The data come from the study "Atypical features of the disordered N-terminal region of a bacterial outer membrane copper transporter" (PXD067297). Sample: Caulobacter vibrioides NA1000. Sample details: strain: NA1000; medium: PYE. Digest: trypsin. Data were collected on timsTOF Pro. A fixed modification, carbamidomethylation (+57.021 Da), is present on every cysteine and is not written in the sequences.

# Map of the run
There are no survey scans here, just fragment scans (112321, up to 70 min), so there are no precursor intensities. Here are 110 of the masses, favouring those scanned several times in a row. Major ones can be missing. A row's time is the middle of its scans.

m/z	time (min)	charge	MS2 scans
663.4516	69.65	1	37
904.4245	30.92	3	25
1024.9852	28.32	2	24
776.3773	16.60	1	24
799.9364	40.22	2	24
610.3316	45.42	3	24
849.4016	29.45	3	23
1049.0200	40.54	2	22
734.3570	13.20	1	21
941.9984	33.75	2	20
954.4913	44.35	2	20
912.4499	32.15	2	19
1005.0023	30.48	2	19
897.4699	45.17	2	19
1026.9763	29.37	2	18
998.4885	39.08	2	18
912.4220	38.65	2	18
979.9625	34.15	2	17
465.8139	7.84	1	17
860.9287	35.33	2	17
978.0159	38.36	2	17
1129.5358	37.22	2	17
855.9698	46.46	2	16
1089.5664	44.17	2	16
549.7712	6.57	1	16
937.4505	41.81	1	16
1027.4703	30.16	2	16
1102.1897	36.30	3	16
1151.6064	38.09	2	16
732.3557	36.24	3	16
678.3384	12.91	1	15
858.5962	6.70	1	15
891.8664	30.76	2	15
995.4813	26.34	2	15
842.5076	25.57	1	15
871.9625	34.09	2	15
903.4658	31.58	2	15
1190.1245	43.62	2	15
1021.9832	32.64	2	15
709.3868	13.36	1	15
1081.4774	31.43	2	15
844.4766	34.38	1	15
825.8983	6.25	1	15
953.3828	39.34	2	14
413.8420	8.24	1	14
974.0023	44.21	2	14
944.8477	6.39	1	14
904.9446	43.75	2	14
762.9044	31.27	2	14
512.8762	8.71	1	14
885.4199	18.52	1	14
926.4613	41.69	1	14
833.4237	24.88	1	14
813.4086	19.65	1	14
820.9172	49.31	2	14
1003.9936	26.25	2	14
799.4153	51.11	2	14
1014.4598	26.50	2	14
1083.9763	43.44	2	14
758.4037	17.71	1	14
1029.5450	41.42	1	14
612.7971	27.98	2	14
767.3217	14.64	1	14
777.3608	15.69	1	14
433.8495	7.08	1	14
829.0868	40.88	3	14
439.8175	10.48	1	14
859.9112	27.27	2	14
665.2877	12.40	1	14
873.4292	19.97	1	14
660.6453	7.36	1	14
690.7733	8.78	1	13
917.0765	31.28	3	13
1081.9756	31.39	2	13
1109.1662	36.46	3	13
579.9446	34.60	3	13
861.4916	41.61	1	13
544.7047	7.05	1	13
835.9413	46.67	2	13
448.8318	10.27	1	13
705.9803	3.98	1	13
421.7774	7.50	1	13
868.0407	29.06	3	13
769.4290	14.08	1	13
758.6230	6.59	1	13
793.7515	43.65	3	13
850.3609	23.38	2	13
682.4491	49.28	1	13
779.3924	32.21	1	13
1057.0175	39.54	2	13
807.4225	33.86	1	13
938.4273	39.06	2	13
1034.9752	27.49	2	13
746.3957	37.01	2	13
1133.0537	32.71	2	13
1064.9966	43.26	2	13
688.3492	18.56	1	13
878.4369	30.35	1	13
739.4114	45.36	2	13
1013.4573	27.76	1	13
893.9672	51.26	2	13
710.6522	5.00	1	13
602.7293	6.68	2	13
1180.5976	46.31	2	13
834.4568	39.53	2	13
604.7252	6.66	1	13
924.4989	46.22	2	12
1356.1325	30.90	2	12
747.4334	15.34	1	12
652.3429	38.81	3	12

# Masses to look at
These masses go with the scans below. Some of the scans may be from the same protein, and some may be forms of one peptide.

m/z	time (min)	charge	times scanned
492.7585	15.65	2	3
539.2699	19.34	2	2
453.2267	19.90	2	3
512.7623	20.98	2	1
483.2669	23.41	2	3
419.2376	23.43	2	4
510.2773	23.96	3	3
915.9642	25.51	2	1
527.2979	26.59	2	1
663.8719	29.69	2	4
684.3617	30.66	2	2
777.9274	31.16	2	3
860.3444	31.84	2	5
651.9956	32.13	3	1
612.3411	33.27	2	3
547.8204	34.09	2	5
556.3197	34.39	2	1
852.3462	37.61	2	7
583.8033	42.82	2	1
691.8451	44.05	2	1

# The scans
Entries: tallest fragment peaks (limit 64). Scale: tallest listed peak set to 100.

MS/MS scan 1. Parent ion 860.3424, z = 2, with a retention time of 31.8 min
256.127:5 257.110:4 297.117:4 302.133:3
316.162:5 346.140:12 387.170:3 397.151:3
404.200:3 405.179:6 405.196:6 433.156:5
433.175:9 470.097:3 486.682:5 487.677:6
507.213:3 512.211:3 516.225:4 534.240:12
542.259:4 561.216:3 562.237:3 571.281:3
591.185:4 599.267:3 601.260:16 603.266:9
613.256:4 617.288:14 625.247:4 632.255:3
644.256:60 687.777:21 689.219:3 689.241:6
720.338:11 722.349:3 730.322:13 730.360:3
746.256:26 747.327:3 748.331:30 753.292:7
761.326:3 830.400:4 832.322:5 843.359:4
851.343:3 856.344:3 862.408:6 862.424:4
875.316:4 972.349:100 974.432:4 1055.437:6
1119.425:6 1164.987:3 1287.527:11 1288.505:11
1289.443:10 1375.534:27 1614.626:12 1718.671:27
Peaks accounted for: {"256.127": "int SPA", "346.140": "b3", "387.170": "int MSPA", "405.179": "a4", "433.175": "b4", "486.682": "y8 2+", "512.211": "b5-H2O", "542.259": "int PAFPE", "601.260": "b6", "644.256": "y11 2+", "687.777": "y12 2+", "689.241": "y5", "720.338": "a7", "730.322": "b7-H2O", "746.256": "y6", "748.331": "b7", "753.292": "y13 2+", "851.343": "precursor-H2O 2+", "875.316": "y7", "972.349": "y8", "974.432": "b9", "1119.425": "y9", "1287.527": "y11"}
ID: DVMSPAFPEGPCM[Oxidation]HE
Assignment confidence: very high

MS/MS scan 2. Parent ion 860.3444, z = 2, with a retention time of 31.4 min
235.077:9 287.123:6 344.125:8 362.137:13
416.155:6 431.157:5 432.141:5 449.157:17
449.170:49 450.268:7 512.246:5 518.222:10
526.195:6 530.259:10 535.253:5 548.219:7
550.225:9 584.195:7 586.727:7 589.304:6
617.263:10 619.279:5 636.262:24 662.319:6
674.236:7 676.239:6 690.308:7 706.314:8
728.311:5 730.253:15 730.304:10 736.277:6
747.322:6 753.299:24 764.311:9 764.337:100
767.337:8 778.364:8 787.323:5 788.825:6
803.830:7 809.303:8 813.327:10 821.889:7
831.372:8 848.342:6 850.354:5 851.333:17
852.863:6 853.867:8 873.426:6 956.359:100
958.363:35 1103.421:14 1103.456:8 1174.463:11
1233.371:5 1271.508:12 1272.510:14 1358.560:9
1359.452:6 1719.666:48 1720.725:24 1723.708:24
Peaks accounted for: {"344.125": "b3-H2O", "362.137": "b3", "416.155": "y3", "431.157": "b4-H2O", "449.170": "b4", "617.263": "b6", "636.262": "y11 2+", "730.253": "y6", "753.299": "y13 2+", "764.337": "b7", "851.333": "precursor-H2O 2+", "956.359": "y8", "1103.421": "y9", "1174.463": "y10", "1271.508": "y11", "1272.510": "y11 iso1", "1358.560": "y12"}
ID: DVM[Oxidation]SPAFPEGPCMHE
Assignment confidence: very high

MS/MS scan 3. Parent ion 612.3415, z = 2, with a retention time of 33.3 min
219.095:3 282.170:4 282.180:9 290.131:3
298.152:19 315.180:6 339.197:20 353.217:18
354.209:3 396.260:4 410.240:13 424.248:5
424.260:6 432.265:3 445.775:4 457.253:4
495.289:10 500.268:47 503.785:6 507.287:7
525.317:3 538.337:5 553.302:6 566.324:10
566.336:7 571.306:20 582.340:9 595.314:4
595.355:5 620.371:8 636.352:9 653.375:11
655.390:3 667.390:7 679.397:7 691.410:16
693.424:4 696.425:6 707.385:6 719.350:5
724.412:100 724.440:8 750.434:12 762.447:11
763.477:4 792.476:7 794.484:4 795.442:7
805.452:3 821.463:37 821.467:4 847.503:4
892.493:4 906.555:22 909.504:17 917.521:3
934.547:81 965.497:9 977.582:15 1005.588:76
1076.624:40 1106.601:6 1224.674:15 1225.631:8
Peaks accounted for: {"219.095": "y2", "282.180": "int APL", "290.131": "y3", "298.152": "b2-NH3", "315.180": "b2", "353.217": "int AAPL", "396.260": "int KPVA", "410.240": "int PVAAA", "500.268": "y5", "553.302": "y6-H2O", "571.306": "y6", "582.340": "b5", "636.352": "b6-NH3", "653.375": "b6", "707.385": "b7-NH3", "724.412": "b7", "821.467": "b8", "906.555": "a9", "909.504": "y10", "917.521": "b9-NH3", "934.547": "b9", "1005.588": "b10", "1076.624": "b11"}
ID: WKPVAAAPLAAE
Assignment confidence: very high

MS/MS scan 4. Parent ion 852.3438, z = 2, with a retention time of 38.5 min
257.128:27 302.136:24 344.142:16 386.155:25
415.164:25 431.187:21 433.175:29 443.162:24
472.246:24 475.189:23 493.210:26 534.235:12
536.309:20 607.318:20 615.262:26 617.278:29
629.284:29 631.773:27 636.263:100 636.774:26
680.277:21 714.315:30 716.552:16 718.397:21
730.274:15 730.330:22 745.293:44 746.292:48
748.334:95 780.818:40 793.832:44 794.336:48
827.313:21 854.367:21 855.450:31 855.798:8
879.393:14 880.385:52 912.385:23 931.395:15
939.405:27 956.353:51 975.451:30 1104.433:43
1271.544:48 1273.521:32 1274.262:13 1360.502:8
Relative to scan 1, the neutral mass is about 16.00 Da lighter. Shared peaks include that scan's b4 and b7. Moved by the same mass, divided by the ion's charge: scan 1's y6 to 730.274, y8 to 956.353, y11 2+ to 636.263, y13 2+ to 745.293.
Peaks accounted for: {"415.164": "b4-H2O", "433.175": "b4", "636.263": "y11 2+", "730.274": "y6", "730.330": "b7-H2O", "745.293": "y13 2+", "748.334": "b7", "956.353": "y8"}
ID: DVMSPAFPEGPCMHE
Assignment confidence: moderate

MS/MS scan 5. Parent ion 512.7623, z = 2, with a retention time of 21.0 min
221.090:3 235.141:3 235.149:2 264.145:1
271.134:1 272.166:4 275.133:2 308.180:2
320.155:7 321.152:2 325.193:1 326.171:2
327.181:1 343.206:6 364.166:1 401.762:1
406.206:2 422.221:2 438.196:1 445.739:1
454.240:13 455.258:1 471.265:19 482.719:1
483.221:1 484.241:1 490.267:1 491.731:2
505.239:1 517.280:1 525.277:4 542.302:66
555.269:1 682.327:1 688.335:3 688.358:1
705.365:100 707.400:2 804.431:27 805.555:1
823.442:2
Peaks accounted for: {"221.090": "b2", "320.155": "b3", "343.206": "y3", "454.240": "y4-NH3", "471.265": "y4", "483.221": "b4", "525.277": "y5-NH3", "542.302": "y5", "688.335": "y6-NH3", "705.365": "y6", "804.431": "y7"}
ID: GYVYAQAPR
Assignment confidence: very high

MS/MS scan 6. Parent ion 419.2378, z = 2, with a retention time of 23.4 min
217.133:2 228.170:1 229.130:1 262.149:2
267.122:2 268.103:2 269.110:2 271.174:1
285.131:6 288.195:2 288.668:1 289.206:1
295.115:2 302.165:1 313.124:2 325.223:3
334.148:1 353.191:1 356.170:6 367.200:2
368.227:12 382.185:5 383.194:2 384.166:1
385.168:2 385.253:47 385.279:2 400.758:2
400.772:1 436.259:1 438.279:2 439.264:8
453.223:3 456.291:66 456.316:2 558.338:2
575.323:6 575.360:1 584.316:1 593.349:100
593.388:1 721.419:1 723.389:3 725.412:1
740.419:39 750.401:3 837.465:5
Peaks accounted for: {"217.133": "a2", "271.174": "y2-NH3", "285.131": "int FH", "288.668": "y5-NH3 2+", "356.170": "int FHA", "368.227": "y3-NH3", "382.185": "b3", "385.253": "y3", "438.279": "y4-H2O", "439.264": "y4-NH3", "453.223": "b4", "456.291": "y4", "593.349": "y5", "723.389": "y6-NH3", "740.419": "y6", "837.465": "precursor"}
ID: PFHAPLR
Assignment confidence: very high

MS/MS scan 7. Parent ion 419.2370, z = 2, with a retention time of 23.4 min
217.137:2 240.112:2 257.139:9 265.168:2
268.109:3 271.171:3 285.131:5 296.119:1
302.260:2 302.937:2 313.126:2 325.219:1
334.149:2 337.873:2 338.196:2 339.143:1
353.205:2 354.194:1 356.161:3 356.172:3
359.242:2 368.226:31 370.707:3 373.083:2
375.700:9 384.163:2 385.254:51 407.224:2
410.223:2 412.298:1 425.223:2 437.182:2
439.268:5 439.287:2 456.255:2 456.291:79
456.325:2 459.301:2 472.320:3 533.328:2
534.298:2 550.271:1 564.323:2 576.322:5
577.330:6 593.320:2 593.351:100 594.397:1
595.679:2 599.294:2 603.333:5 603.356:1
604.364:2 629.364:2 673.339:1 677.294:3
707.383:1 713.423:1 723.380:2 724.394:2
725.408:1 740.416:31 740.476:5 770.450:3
Same precursor as scan 6 and at about the same time. Recurring here: scan 6's y3, y4, y5 and y6.
Peaks accounted for: {"217.137": "a2", "257.139": "int FH-CO", "271.171": "y2-NH3", "285.131": "int FH", "354.194": "a3", "356.172": "int FHA", "368.226": "y3-NH3", "370.707": "y6 2+", "385.254": "y3", "439.268": "y4-NH3", "456.291": "y4", "550.271": "b5", "576.322": "y5-NH3", "593.351": "y5", "723.380": "y6-NH3", "740.416": "y6"}
ID: PFHAPLR
Assignment confidence: very high

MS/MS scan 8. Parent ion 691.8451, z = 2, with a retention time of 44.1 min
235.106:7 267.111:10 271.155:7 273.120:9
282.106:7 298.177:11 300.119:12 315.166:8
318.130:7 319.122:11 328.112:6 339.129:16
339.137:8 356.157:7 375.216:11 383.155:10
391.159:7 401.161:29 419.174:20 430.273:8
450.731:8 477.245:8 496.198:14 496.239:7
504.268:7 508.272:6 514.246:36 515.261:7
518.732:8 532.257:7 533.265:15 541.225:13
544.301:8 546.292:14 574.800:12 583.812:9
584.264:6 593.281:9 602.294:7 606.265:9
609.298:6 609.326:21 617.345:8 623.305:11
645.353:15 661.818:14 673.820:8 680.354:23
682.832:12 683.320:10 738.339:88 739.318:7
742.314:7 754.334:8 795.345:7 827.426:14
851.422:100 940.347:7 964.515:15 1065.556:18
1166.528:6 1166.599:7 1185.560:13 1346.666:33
Peaks accounted for: {"273.120": "y2-NH3", "300.119": "b3-H2O", "318.130": "b3", "401.161": "b4-H2O", "419.174": "b4", "504.268": "a5", "514.246": "b5-H2O", "532.257": "b5", "574.800": "y10-H2O 2+", "583.812": "y10 2+", "617.345": "a6", "623.305": "y5", "645.353": "b6", "682.832": "precursor-H2O 2+", "683.320": "precursor-NH3 2+", "738.339": "y6", "851.422": "y7", "964.515": "y8", "1065.556": "y9", "1166.599": "y10"}
ID: TDTTLIDFVSDR
Assignment confidence: very high

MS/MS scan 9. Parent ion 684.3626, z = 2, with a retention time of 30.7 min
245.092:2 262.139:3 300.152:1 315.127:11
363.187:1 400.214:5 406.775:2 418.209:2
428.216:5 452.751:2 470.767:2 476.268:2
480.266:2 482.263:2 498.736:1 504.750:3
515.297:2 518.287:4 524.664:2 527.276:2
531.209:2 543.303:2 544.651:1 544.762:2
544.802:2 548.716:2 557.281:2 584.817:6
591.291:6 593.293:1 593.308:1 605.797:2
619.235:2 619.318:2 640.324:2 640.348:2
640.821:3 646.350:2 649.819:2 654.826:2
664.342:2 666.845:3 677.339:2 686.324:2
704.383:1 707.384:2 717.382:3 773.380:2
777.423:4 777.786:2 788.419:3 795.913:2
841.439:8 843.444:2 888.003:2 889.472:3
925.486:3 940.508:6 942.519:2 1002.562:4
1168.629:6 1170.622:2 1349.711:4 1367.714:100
Peaks accounted for: {"262.139": "y2", "315.127": "b3", "363.187": "y3", "428.216": "b4", "470.767": "y8 2+", "476.268": "y4", "518.287": "y9-H2O 2+", "527.276": "b5", "584.817": "y10 2+", "591.291": "y5", "640.324": "y11-NH3 2+", "640.821": "y11-NH3 2+ iso1", "664.342": "b6", "704.383": "y6", "777.423": "b7", "841.439": "y7", "940.508": "y8", "1168.629": "y10", "1367.714": "precursor"}
ID: AQDIVHIDLTDK
Assignment confidence: very high

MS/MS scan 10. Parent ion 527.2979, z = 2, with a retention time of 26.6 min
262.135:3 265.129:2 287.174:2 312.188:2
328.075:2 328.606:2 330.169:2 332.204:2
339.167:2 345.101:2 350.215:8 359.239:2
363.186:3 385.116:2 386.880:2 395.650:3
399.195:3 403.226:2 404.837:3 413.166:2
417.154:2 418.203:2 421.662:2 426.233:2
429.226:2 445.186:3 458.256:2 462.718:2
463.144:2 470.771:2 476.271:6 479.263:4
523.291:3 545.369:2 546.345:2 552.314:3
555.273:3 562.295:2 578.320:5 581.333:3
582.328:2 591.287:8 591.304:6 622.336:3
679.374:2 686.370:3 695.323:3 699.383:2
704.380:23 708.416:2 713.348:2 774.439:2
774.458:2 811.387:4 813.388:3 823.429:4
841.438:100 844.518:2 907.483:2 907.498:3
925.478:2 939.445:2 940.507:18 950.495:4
Relative to scan 9, this peptide measures about 314.13 Da lighter. The peaks in common include that scan's y2, y3, y4, y5, y6, y7 and y8. Moved by the same mass: scan 9's b6 to 350.215 (b3 here).
Peaks accounted for: {"262.135": "y2", "332.204": "b3-H2O", "350.215": "b3", "363.186": "y3", "458.256": "y4-H2O", "476.271": "y4", "578.320": "b5", "591.304": "y5", "686.370": "y6-H2O", "704.380": "y6", "774.458": "b7-H2O", "823.429": "y7-H2O", "841.438": "y7", "907.483": "b8", "940.507": "y8"}
ID: IVHIDLTDK
Assignment confidence: very high

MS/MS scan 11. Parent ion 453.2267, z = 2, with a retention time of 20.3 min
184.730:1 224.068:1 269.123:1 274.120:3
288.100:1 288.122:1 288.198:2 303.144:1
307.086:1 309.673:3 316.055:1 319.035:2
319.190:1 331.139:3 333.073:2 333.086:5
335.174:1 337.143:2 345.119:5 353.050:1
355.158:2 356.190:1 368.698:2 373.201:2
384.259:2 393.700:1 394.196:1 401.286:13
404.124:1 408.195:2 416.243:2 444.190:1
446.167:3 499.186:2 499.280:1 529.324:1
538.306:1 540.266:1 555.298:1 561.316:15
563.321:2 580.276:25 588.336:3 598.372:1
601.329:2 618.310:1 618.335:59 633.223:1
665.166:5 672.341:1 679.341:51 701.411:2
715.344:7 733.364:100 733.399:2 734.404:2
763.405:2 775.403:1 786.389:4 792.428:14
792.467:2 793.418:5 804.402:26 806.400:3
Peaks accounted for: {"274.120": "int CI", "288.122": "b3", "288.198": "y2", "309.673": "y5 2+", "333.086": "int DGC", "384.259": "y3-NH3", "393.700": "y7-H2O 2+", "394.196": "y7-NH3 2+", "401.286": "y3", "404.124": "int ADGC", "446.167": "int DGCI", "561.316": "y4", "618.335": "y5", "715.344": "y6-H2O", "733.364": "y6", "786.389": "y7-H2O", "804.402": "y7"}
ID: TADGCIIR
Assignment confidence: very high

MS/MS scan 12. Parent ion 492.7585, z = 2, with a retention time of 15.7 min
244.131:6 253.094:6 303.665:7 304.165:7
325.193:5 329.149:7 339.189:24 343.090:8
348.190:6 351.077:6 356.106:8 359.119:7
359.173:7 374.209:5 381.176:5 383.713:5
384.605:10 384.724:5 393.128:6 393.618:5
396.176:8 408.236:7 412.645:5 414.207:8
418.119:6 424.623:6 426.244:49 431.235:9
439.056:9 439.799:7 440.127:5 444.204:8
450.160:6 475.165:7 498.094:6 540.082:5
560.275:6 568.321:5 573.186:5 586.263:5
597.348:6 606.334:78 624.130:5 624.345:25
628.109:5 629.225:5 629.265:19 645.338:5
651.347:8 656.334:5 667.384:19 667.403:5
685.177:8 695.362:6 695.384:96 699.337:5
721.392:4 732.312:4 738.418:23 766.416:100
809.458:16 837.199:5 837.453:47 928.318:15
Peaks accounted for: {"304.165": "b6-NH3 2+", "325.193": "b3", "339.189": "b7-H2O 2+", "348.190": "b7 2+", "383.713": "b8 2+", "408.236": "b4-H2O", "426.244": "b4", "444.204": "y5-H2O", "606.334": "b6-H2O", "624.345": "b6", "667.384": "a7", "695.384": "b7", "738.418": "a8", "766.416": "b8", "809.458": "a9", "837.453": "b9"}
ID: RAPTPTAAAE
Assignment confidence: very high

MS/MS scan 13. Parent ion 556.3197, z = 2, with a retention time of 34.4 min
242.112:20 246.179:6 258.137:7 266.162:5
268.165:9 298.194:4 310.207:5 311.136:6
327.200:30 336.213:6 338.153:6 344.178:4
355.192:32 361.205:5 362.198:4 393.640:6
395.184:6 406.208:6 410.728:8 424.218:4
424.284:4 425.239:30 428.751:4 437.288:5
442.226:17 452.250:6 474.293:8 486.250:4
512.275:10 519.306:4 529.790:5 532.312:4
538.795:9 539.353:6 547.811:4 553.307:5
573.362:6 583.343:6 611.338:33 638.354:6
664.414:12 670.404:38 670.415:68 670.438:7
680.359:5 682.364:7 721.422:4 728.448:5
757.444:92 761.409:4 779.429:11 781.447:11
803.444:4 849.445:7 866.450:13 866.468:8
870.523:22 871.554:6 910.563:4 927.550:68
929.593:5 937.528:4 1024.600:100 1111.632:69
Peaks accounted for: {"242.112": "b3", "246.179": "y2", "268.165": "int PGL", "327.200": "y6-NH3 2+", "344.178": "y3-NH3", "355.192": "b4", "361.205": "y3", "424.218": "b5-H2O", "425.239": "int PVLD", "442.226": "b5", "452.250": "int PGLSP", "474.293": "y4", "547.811": "precursor-NH3 2+", "573.362": "y5", "638.354": "b7", "670.415": "y6", "757.444": "y7", "866.468": "b9", "870.523": "y8", "927.550": "y9", "1024.600": "y10", "1111.632": "precursor"}
ID: SPGLSPVLDVK
Assignment confidence: very high

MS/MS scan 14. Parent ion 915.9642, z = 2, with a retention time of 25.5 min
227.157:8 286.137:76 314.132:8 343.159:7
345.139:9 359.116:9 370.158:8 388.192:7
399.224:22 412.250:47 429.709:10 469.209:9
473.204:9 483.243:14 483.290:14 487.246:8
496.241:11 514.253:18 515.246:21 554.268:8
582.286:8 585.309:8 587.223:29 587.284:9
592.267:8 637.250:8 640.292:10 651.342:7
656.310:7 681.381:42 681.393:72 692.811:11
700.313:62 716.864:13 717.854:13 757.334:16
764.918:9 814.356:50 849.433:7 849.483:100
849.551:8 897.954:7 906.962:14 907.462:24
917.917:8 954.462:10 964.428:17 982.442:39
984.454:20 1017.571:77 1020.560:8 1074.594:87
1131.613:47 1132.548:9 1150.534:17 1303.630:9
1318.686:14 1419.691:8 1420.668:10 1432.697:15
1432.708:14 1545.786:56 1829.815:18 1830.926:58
Peaks accounted for: {"286.137": "b3", "359.116": "int DGEG", "399.224": "b4", "412.250": "y4", "483.290": "y5", "496.241": "b5-H2O", "514.253": "b5", "681.393": "y7", "700.313": "b7", "716.864": "y16 2+", "757.334": "b8", "814.356": "b9", "849.433": "y19-H2O 2+", "849.483": "y9", "906.962": "precursor-H2O 2+", "907.462": "precursor-NH3 2+", "964.428": "b11-H2O", "982.442": "b11", "1017.571": "y11", "1074.594": "y12", "1131.613": "y13", "1150.534": "b13", "1419.691": "b16", "1432.708": "y16", "1545.786": "y17", "1830.926": "precursor"}
ID: DAVIDGEGGPAPAPTAPAPK
Assignment confidence: very high

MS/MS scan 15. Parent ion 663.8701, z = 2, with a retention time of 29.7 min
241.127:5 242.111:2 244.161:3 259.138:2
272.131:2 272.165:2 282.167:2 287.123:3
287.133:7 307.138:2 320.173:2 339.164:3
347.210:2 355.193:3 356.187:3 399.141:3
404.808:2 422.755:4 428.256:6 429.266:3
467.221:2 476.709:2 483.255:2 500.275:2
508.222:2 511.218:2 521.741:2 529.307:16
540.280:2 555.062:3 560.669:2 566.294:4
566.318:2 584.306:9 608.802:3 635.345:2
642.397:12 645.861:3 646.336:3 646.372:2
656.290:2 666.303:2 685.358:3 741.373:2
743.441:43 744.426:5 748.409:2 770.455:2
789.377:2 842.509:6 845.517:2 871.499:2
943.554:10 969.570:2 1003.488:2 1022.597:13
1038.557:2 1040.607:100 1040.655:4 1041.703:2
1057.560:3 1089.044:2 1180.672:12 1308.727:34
Peaks accounted for: {"259.138": "a4", "287.133": "b4", "428.256": "y4", "467.221": "b6-H2O", "529.307": "y5", "566.294": "b7-H2O", "584.306": "b7", "642.397": "y6", "685.358": "b8", "743.441": "y7", "842.509": "y8", "943.554": "y9", "1022.597": "y10-H2O", "1040.607": "y10", "1180.672": "y12-H2O"}
ID: GAGTPTVTITGVPR
Assignment confidence: very high

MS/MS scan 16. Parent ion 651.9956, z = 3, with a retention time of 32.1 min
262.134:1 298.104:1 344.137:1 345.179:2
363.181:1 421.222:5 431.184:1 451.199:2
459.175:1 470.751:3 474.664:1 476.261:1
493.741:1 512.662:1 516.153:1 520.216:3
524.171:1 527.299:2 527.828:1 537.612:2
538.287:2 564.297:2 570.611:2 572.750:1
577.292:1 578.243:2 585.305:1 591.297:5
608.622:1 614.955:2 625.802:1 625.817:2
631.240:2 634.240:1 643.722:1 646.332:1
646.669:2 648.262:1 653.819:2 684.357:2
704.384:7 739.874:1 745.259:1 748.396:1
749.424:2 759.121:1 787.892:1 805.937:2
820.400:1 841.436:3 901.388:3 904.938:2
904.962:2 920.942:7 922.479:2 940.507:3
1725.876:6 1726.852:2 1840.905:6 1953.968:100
Against scan 9, the neutral mass is about 586.25 Da heavier. Shared peaks include that scan's y3, y5, y6, y7 and y8. Shifted by that mass: scan 9's b3 to 901.388 (b8 here).
Peaks accounted for: {"345.179": "y3-H2O", "363.181": "y3", "421.222": "y7 2+", "451.199": "b8 2+", "459.175": "b4", "470.751": "y8 2+", "527.299": "y9 2+", "591.297": "y5", "625.802": "b11 2+", "646.332": "precursor-NH3 3+", "646.669": "precursor-NH3 3+ iso1", "684.357": "y12 2+", "704.384": "y6", "739.874": "b13 2+", "748.396": "y13 2+", "787.892": "b14-NH3 2+", "805.937": "y14 2+", "841.436": "y7", "901.388": "b8", "920.942": "y16 2+", "940.507": "y8", "1725.876": "y15", "1840.905": "y16", "1953.968": "precursor"}
ID: LDDDKAQDIVHIDLTDK
Assignment confidence: very high

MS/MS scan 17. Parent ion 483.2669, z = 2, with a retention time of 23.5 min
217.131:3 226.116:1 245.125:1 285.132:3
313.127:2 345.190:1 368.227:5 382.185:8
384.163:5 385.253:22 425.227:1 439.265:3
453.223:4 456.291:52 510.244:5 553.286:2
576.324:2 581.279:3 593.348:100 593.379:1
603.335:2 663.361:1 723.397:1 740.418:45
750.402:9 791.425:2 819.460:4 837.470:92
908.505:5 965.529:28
Relative to scan 6, the neutral mass is about 128.06 Da heavier. Shared peaks include scan 6's y3, y4, y5 and y6. Shifted by that mass: scan 6's b3 to 510.244 (b5 here), b4 to 581.279 (b6 here).
Peaks accounted for: {"217.131": "int PF-CO", "226.116": "b3", "245.125": "int PF", "285.132": "int FH", "368.227": "y3-NH3", "382.185": "int PFH", "385.253": "y3", "439.265": "y4-NH3", "453.223": "int APFH", "456.291": "y4", "510.244": "b5", "553.286": "a6", "576.324": "y5-NH3", "581.279": "b6", "593.348": "y5", "663.361": "int PFHAPL", "723.397": "y6-NH3", "740.418": "y6", "791.425": "b8", "837.470": "y7", "908.505": "y8", "965.529": "precursor"}
ID: GAPFHAPLR
Assignment confidence: very high

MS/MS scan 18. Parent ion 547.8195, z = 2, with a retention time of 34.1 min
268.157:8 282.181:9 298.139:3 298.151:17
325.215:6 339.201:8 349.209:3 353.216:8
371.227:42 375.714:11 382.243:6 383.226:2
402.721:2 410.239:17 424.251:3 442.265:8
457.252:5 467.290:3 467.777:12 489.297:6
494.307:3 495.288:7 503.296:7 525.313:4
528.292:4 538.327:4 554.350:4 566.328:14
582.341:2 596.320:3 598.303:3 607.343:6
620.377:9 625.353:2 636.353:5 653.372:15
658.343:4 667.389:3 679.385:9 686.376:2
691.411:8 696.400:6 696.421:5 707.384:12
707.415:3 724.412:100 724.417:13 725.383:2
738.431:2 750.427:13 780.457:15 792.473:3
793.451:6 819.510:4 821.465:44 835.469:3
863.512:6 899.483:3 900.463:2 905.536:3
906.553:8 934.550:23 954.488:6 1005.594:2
Against scan 3, this peptide measures about 129.04 Da lighter. The peaks in common include that scan's b5, b6, b7, b8, b9 and b10. Shifted by that mass: scan 3's y5 to 371.227 (y4 here), y6 to 442.265 (y5 here), y10 to 780.457 (y9 here).
Peaks accounted for: {"282.181": "int APL", "298.151": "b2-NH3", "339.201": "int PVAA", "353.216": "y4-H2O", "371.227": "y4", "402.721": "b8-NH3 2+", "410.239": "int PVAAA", "442.265": "y5", "467.777": "b9 2+", "503.296": "b10 2+", "582.341": "b5", "636.353": "b6-NH3", "653.372": "b6", "696.421": "a7", "707.384": "b7-NH3", "724.412": "b7", "780.457": "y9", "821.465": "b8", "906.553": "a9", "934.550": "b9", "1005.594": "b10"}
ID: WKPVAAAPLAA
Assignment confidence: very high

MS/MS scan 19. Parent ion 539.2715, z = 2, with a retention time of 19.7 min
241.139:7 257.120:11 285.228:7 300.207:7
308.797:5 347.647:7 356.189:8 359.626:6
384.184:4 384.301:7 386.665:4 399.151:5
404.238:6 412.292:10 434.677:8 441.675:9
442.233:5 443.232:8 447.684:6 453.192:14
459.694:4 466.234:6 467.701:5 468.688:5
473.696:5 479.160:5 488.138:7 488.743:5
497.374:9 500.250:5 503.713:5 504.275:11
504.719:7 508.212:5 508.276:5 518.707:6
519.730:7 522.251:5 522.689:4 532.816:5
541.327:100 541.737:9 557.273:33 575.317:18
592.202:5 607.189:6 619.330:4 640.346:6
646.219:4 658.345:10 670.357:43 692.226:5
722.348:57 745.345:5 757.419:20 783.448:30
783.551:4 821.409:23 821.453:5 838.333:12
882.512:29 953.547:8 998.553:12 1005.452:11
Peaks accounted for: {"257.120": "b3", "356.189": "b4", "466.234": "y8-H2O 2+", "504.275": "y4", "575.317": "y5", "658.345": "y6-CH4SO", "722.348": "y6", "757.419": "y7-CH4SO", "821.409": "y7"}
ID: GAQVM[Oxidation]ATDLR
Assignment confidence: low

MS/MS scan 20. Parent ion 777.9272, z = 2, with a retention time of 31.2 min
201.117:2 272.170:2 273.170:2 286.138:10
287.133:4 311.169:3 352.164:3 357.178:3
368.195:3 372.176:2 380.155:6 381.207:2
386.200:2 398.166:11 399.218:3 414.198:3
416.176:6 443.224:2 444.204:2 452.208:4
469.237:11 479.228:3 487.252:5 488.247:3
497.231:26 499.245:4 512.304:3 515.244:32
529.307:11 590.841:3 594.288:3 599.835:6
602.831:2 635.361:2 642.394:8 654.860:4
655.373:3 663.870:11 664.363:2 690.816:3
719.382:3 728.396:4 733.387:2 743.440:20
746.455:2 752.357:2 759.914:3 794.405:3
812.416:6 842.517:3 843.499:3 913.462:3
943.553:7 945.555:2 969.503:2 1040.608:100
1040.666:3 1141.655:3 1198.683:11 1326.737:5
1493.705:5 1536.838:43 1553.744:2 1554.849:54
Compared with scan 15, this peptide measures about 228.11 Da heavier. Shared peaks include that scan's y5, y6, y7, y8, y9 and y10. Moved by the same mass: scan 15's b4 to 515.244 (b6 here), b7 to 812.416 (b9 here), b8 to 913.462 (b10 here).
Peaks accounted for: {"272.170": "y2", "286.138": "b3", "287.133": "int GAGT", "357.178": "b4", "386.200": "a5", "414.198": "b5", "487.252": "a6", "497.231": "b6-H2O", "512.304": "y10-NH3 2+", "515.244": "b6", "529.307": "y5", "590.841": "y12-H2O 2+", "594.288": "b7-H2O", "599.835": "y12 2+", "635.361": "y13 2+", "642.394": "y6", "654.860": "y14-H2O 2+", "663.870": "y14 2+", "719.382": "y15-H2O 2+", "728.396": "y15 2+", "743.440": "y7", "794.405": "b9-H2O", "812.416": "b9", "842.517": "y8", "913.462": "b10", "943.553": "y9", "1040.608": "y10", "1141.655": "y11", "1198.683": "y12", "1326.737": "y14", "1554.849": "precursor"}
ID: VEGAGTPTVTITGVPR
Assignment confidence: very high

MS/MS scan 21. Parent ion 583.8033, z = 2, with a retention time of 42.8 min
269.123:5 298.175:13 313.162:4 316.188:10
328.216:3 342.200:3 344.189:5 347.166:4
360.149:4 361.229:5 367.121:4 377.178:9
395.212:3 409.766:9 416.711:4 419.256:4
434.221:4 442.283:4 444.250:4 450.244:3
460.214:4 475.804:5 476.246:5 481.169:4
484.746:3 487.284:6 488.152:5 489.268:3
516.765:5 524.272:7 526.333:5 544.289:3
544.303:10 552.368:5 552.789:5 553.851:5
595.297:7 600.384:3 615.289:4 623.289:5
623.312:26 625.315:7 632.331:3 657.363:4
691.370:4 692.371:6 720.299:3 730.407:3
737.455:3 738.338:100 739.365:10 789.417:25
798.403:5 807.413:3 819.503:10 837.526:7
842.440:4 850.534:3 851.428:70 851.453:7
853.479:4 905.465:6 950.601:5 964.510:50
Relative to scan 8, this peptide measures about 216.08 Da lighter. The peaks in common include scan 8's y5, y6, y7 and y8.
Peaks accounted for: {"298.175": "b3-H2O", "316.188": "b3", "342.200": "int LID", "360.149": "y3-NH3", "377.178": "y3", "476.246": "y4", "489.268": "int LIDF", "524.272": "y9-H2O 2+", "544.303": "b5", "623.312": "y5", "691.370": "b6", "738.338": "y6", "851.428": "y7", "964.510": "y8"}
ID: TTLIDFVSDR
Assignment confidence: very high

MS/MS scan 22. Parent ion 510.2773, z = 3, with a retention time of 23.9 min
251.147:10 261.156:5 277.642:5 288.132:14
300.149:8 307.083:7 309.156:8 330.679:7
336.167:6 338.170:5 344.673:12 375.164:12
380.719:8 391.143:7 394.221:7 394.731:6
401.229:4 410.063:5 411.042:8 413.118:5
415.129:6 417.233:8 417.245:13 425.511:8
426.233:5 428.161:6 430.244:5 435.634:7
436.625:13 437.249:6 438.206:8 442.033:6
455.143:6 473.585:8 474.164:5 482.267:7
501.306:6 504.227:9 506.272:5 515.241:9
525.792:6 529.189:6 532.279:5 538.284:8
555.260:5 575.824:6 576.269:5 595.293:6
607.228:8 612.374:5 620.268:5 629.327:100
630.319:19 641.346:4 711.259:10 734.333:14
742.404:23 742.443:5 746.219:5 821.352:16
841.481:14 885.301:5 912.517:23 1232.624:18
Peaks accounted for: {"251.147": "b2", "309.156": "b6 2+", "394.221": "b8 2+", "417.245": "y3", "515.241": "y4-NH3", "532.279": "y4", "575.824": "y10 2+", "629.327": "y5", "742.404": "y6", "841.481": "y7", "912.517": "y8"}
ID: LHGATHAVIPDRIE
Assignment confidence: very high

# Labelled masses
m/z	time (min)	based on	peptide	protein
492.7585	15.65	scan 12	RAPTPTAAAE	xseA
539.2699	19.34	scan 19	GAQVM[Oxidation]ATDLR (uncertain)	murA, if the peptide is right
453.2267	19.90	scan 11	TADGCIIR	murA
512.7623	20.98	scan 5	GYVYAQAPR	murA
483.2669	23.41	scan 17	GAPFHAPLR	gcvPB
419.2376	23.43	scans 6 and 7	PFHAPLR	gcvPB
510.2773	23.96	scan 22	LHGATHAVIPDRIE	murA
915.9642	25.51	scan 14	DAVIDGEGGPAPAPTAPAPK	xseA
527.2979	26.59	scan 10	IVHIDLTDK	rsfS
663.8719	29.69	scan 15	GAGTPTVTITGVPR	murA
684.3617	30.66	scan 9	AQDIVHIDLTDK	rsfS
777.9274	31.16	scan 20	VEGAGTPTVTITGVPR	murA
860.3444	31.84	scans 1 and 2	DVM[Oxidation]SPAFPEGPCMHE	gcvPB
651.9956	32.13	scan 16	LDDDKAQDIVHIDLTDK	rsfS
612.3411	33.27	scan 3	WKPVAAAPLAAE	gcvPB
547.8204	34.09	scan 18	WKPVAAAPLAA	gcvPB
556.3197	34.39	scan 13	SPGLSPVLDVK	rsfS
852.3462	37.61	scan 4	DVMSPAFPEGPCMHE (uncertain)	gcvPB, if the peptide is right
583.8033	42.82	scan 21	TTLIDFVSDR	xseA
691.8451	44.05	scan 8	TDTTLIDFVSDR	xseA

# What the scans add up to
- Scans 1, 2, 3, 6, 7, 17 and 18: 5 peptides of Probable glycine dehydrogenase (decarboxylating) subunit 2 (gcvPB, Q9A354). These scans cover residues 397-411, 490-498 and 513-524 of its 524 residues. Scan 4 may belong here too.
- Scans 5, 11, 15, 20 and 22: 5 peptides of UDP-N-acetylglucosamine 1-carboxyvinyltransferase (murA, B8GZB1). These scans cover residues 146-154, 210-239 and 281-288 of its 429 residues. Scan 19 may belong here too.
- Scans 8, 12, 14 and 21: 4 peptides of Exodeoxyribonuclease 7 large subunit (xseA, B8GYM1). These scans cover residues 249-270 and 470-489 of its 505 residues.
- Scans 9, 10, 13 and 16: 4 peptides of Ribosomal silencing factor RsfS (rsfS, A0A0H3CCI2). These scans cover residues 22-32 and 42-58 of its 143 residues.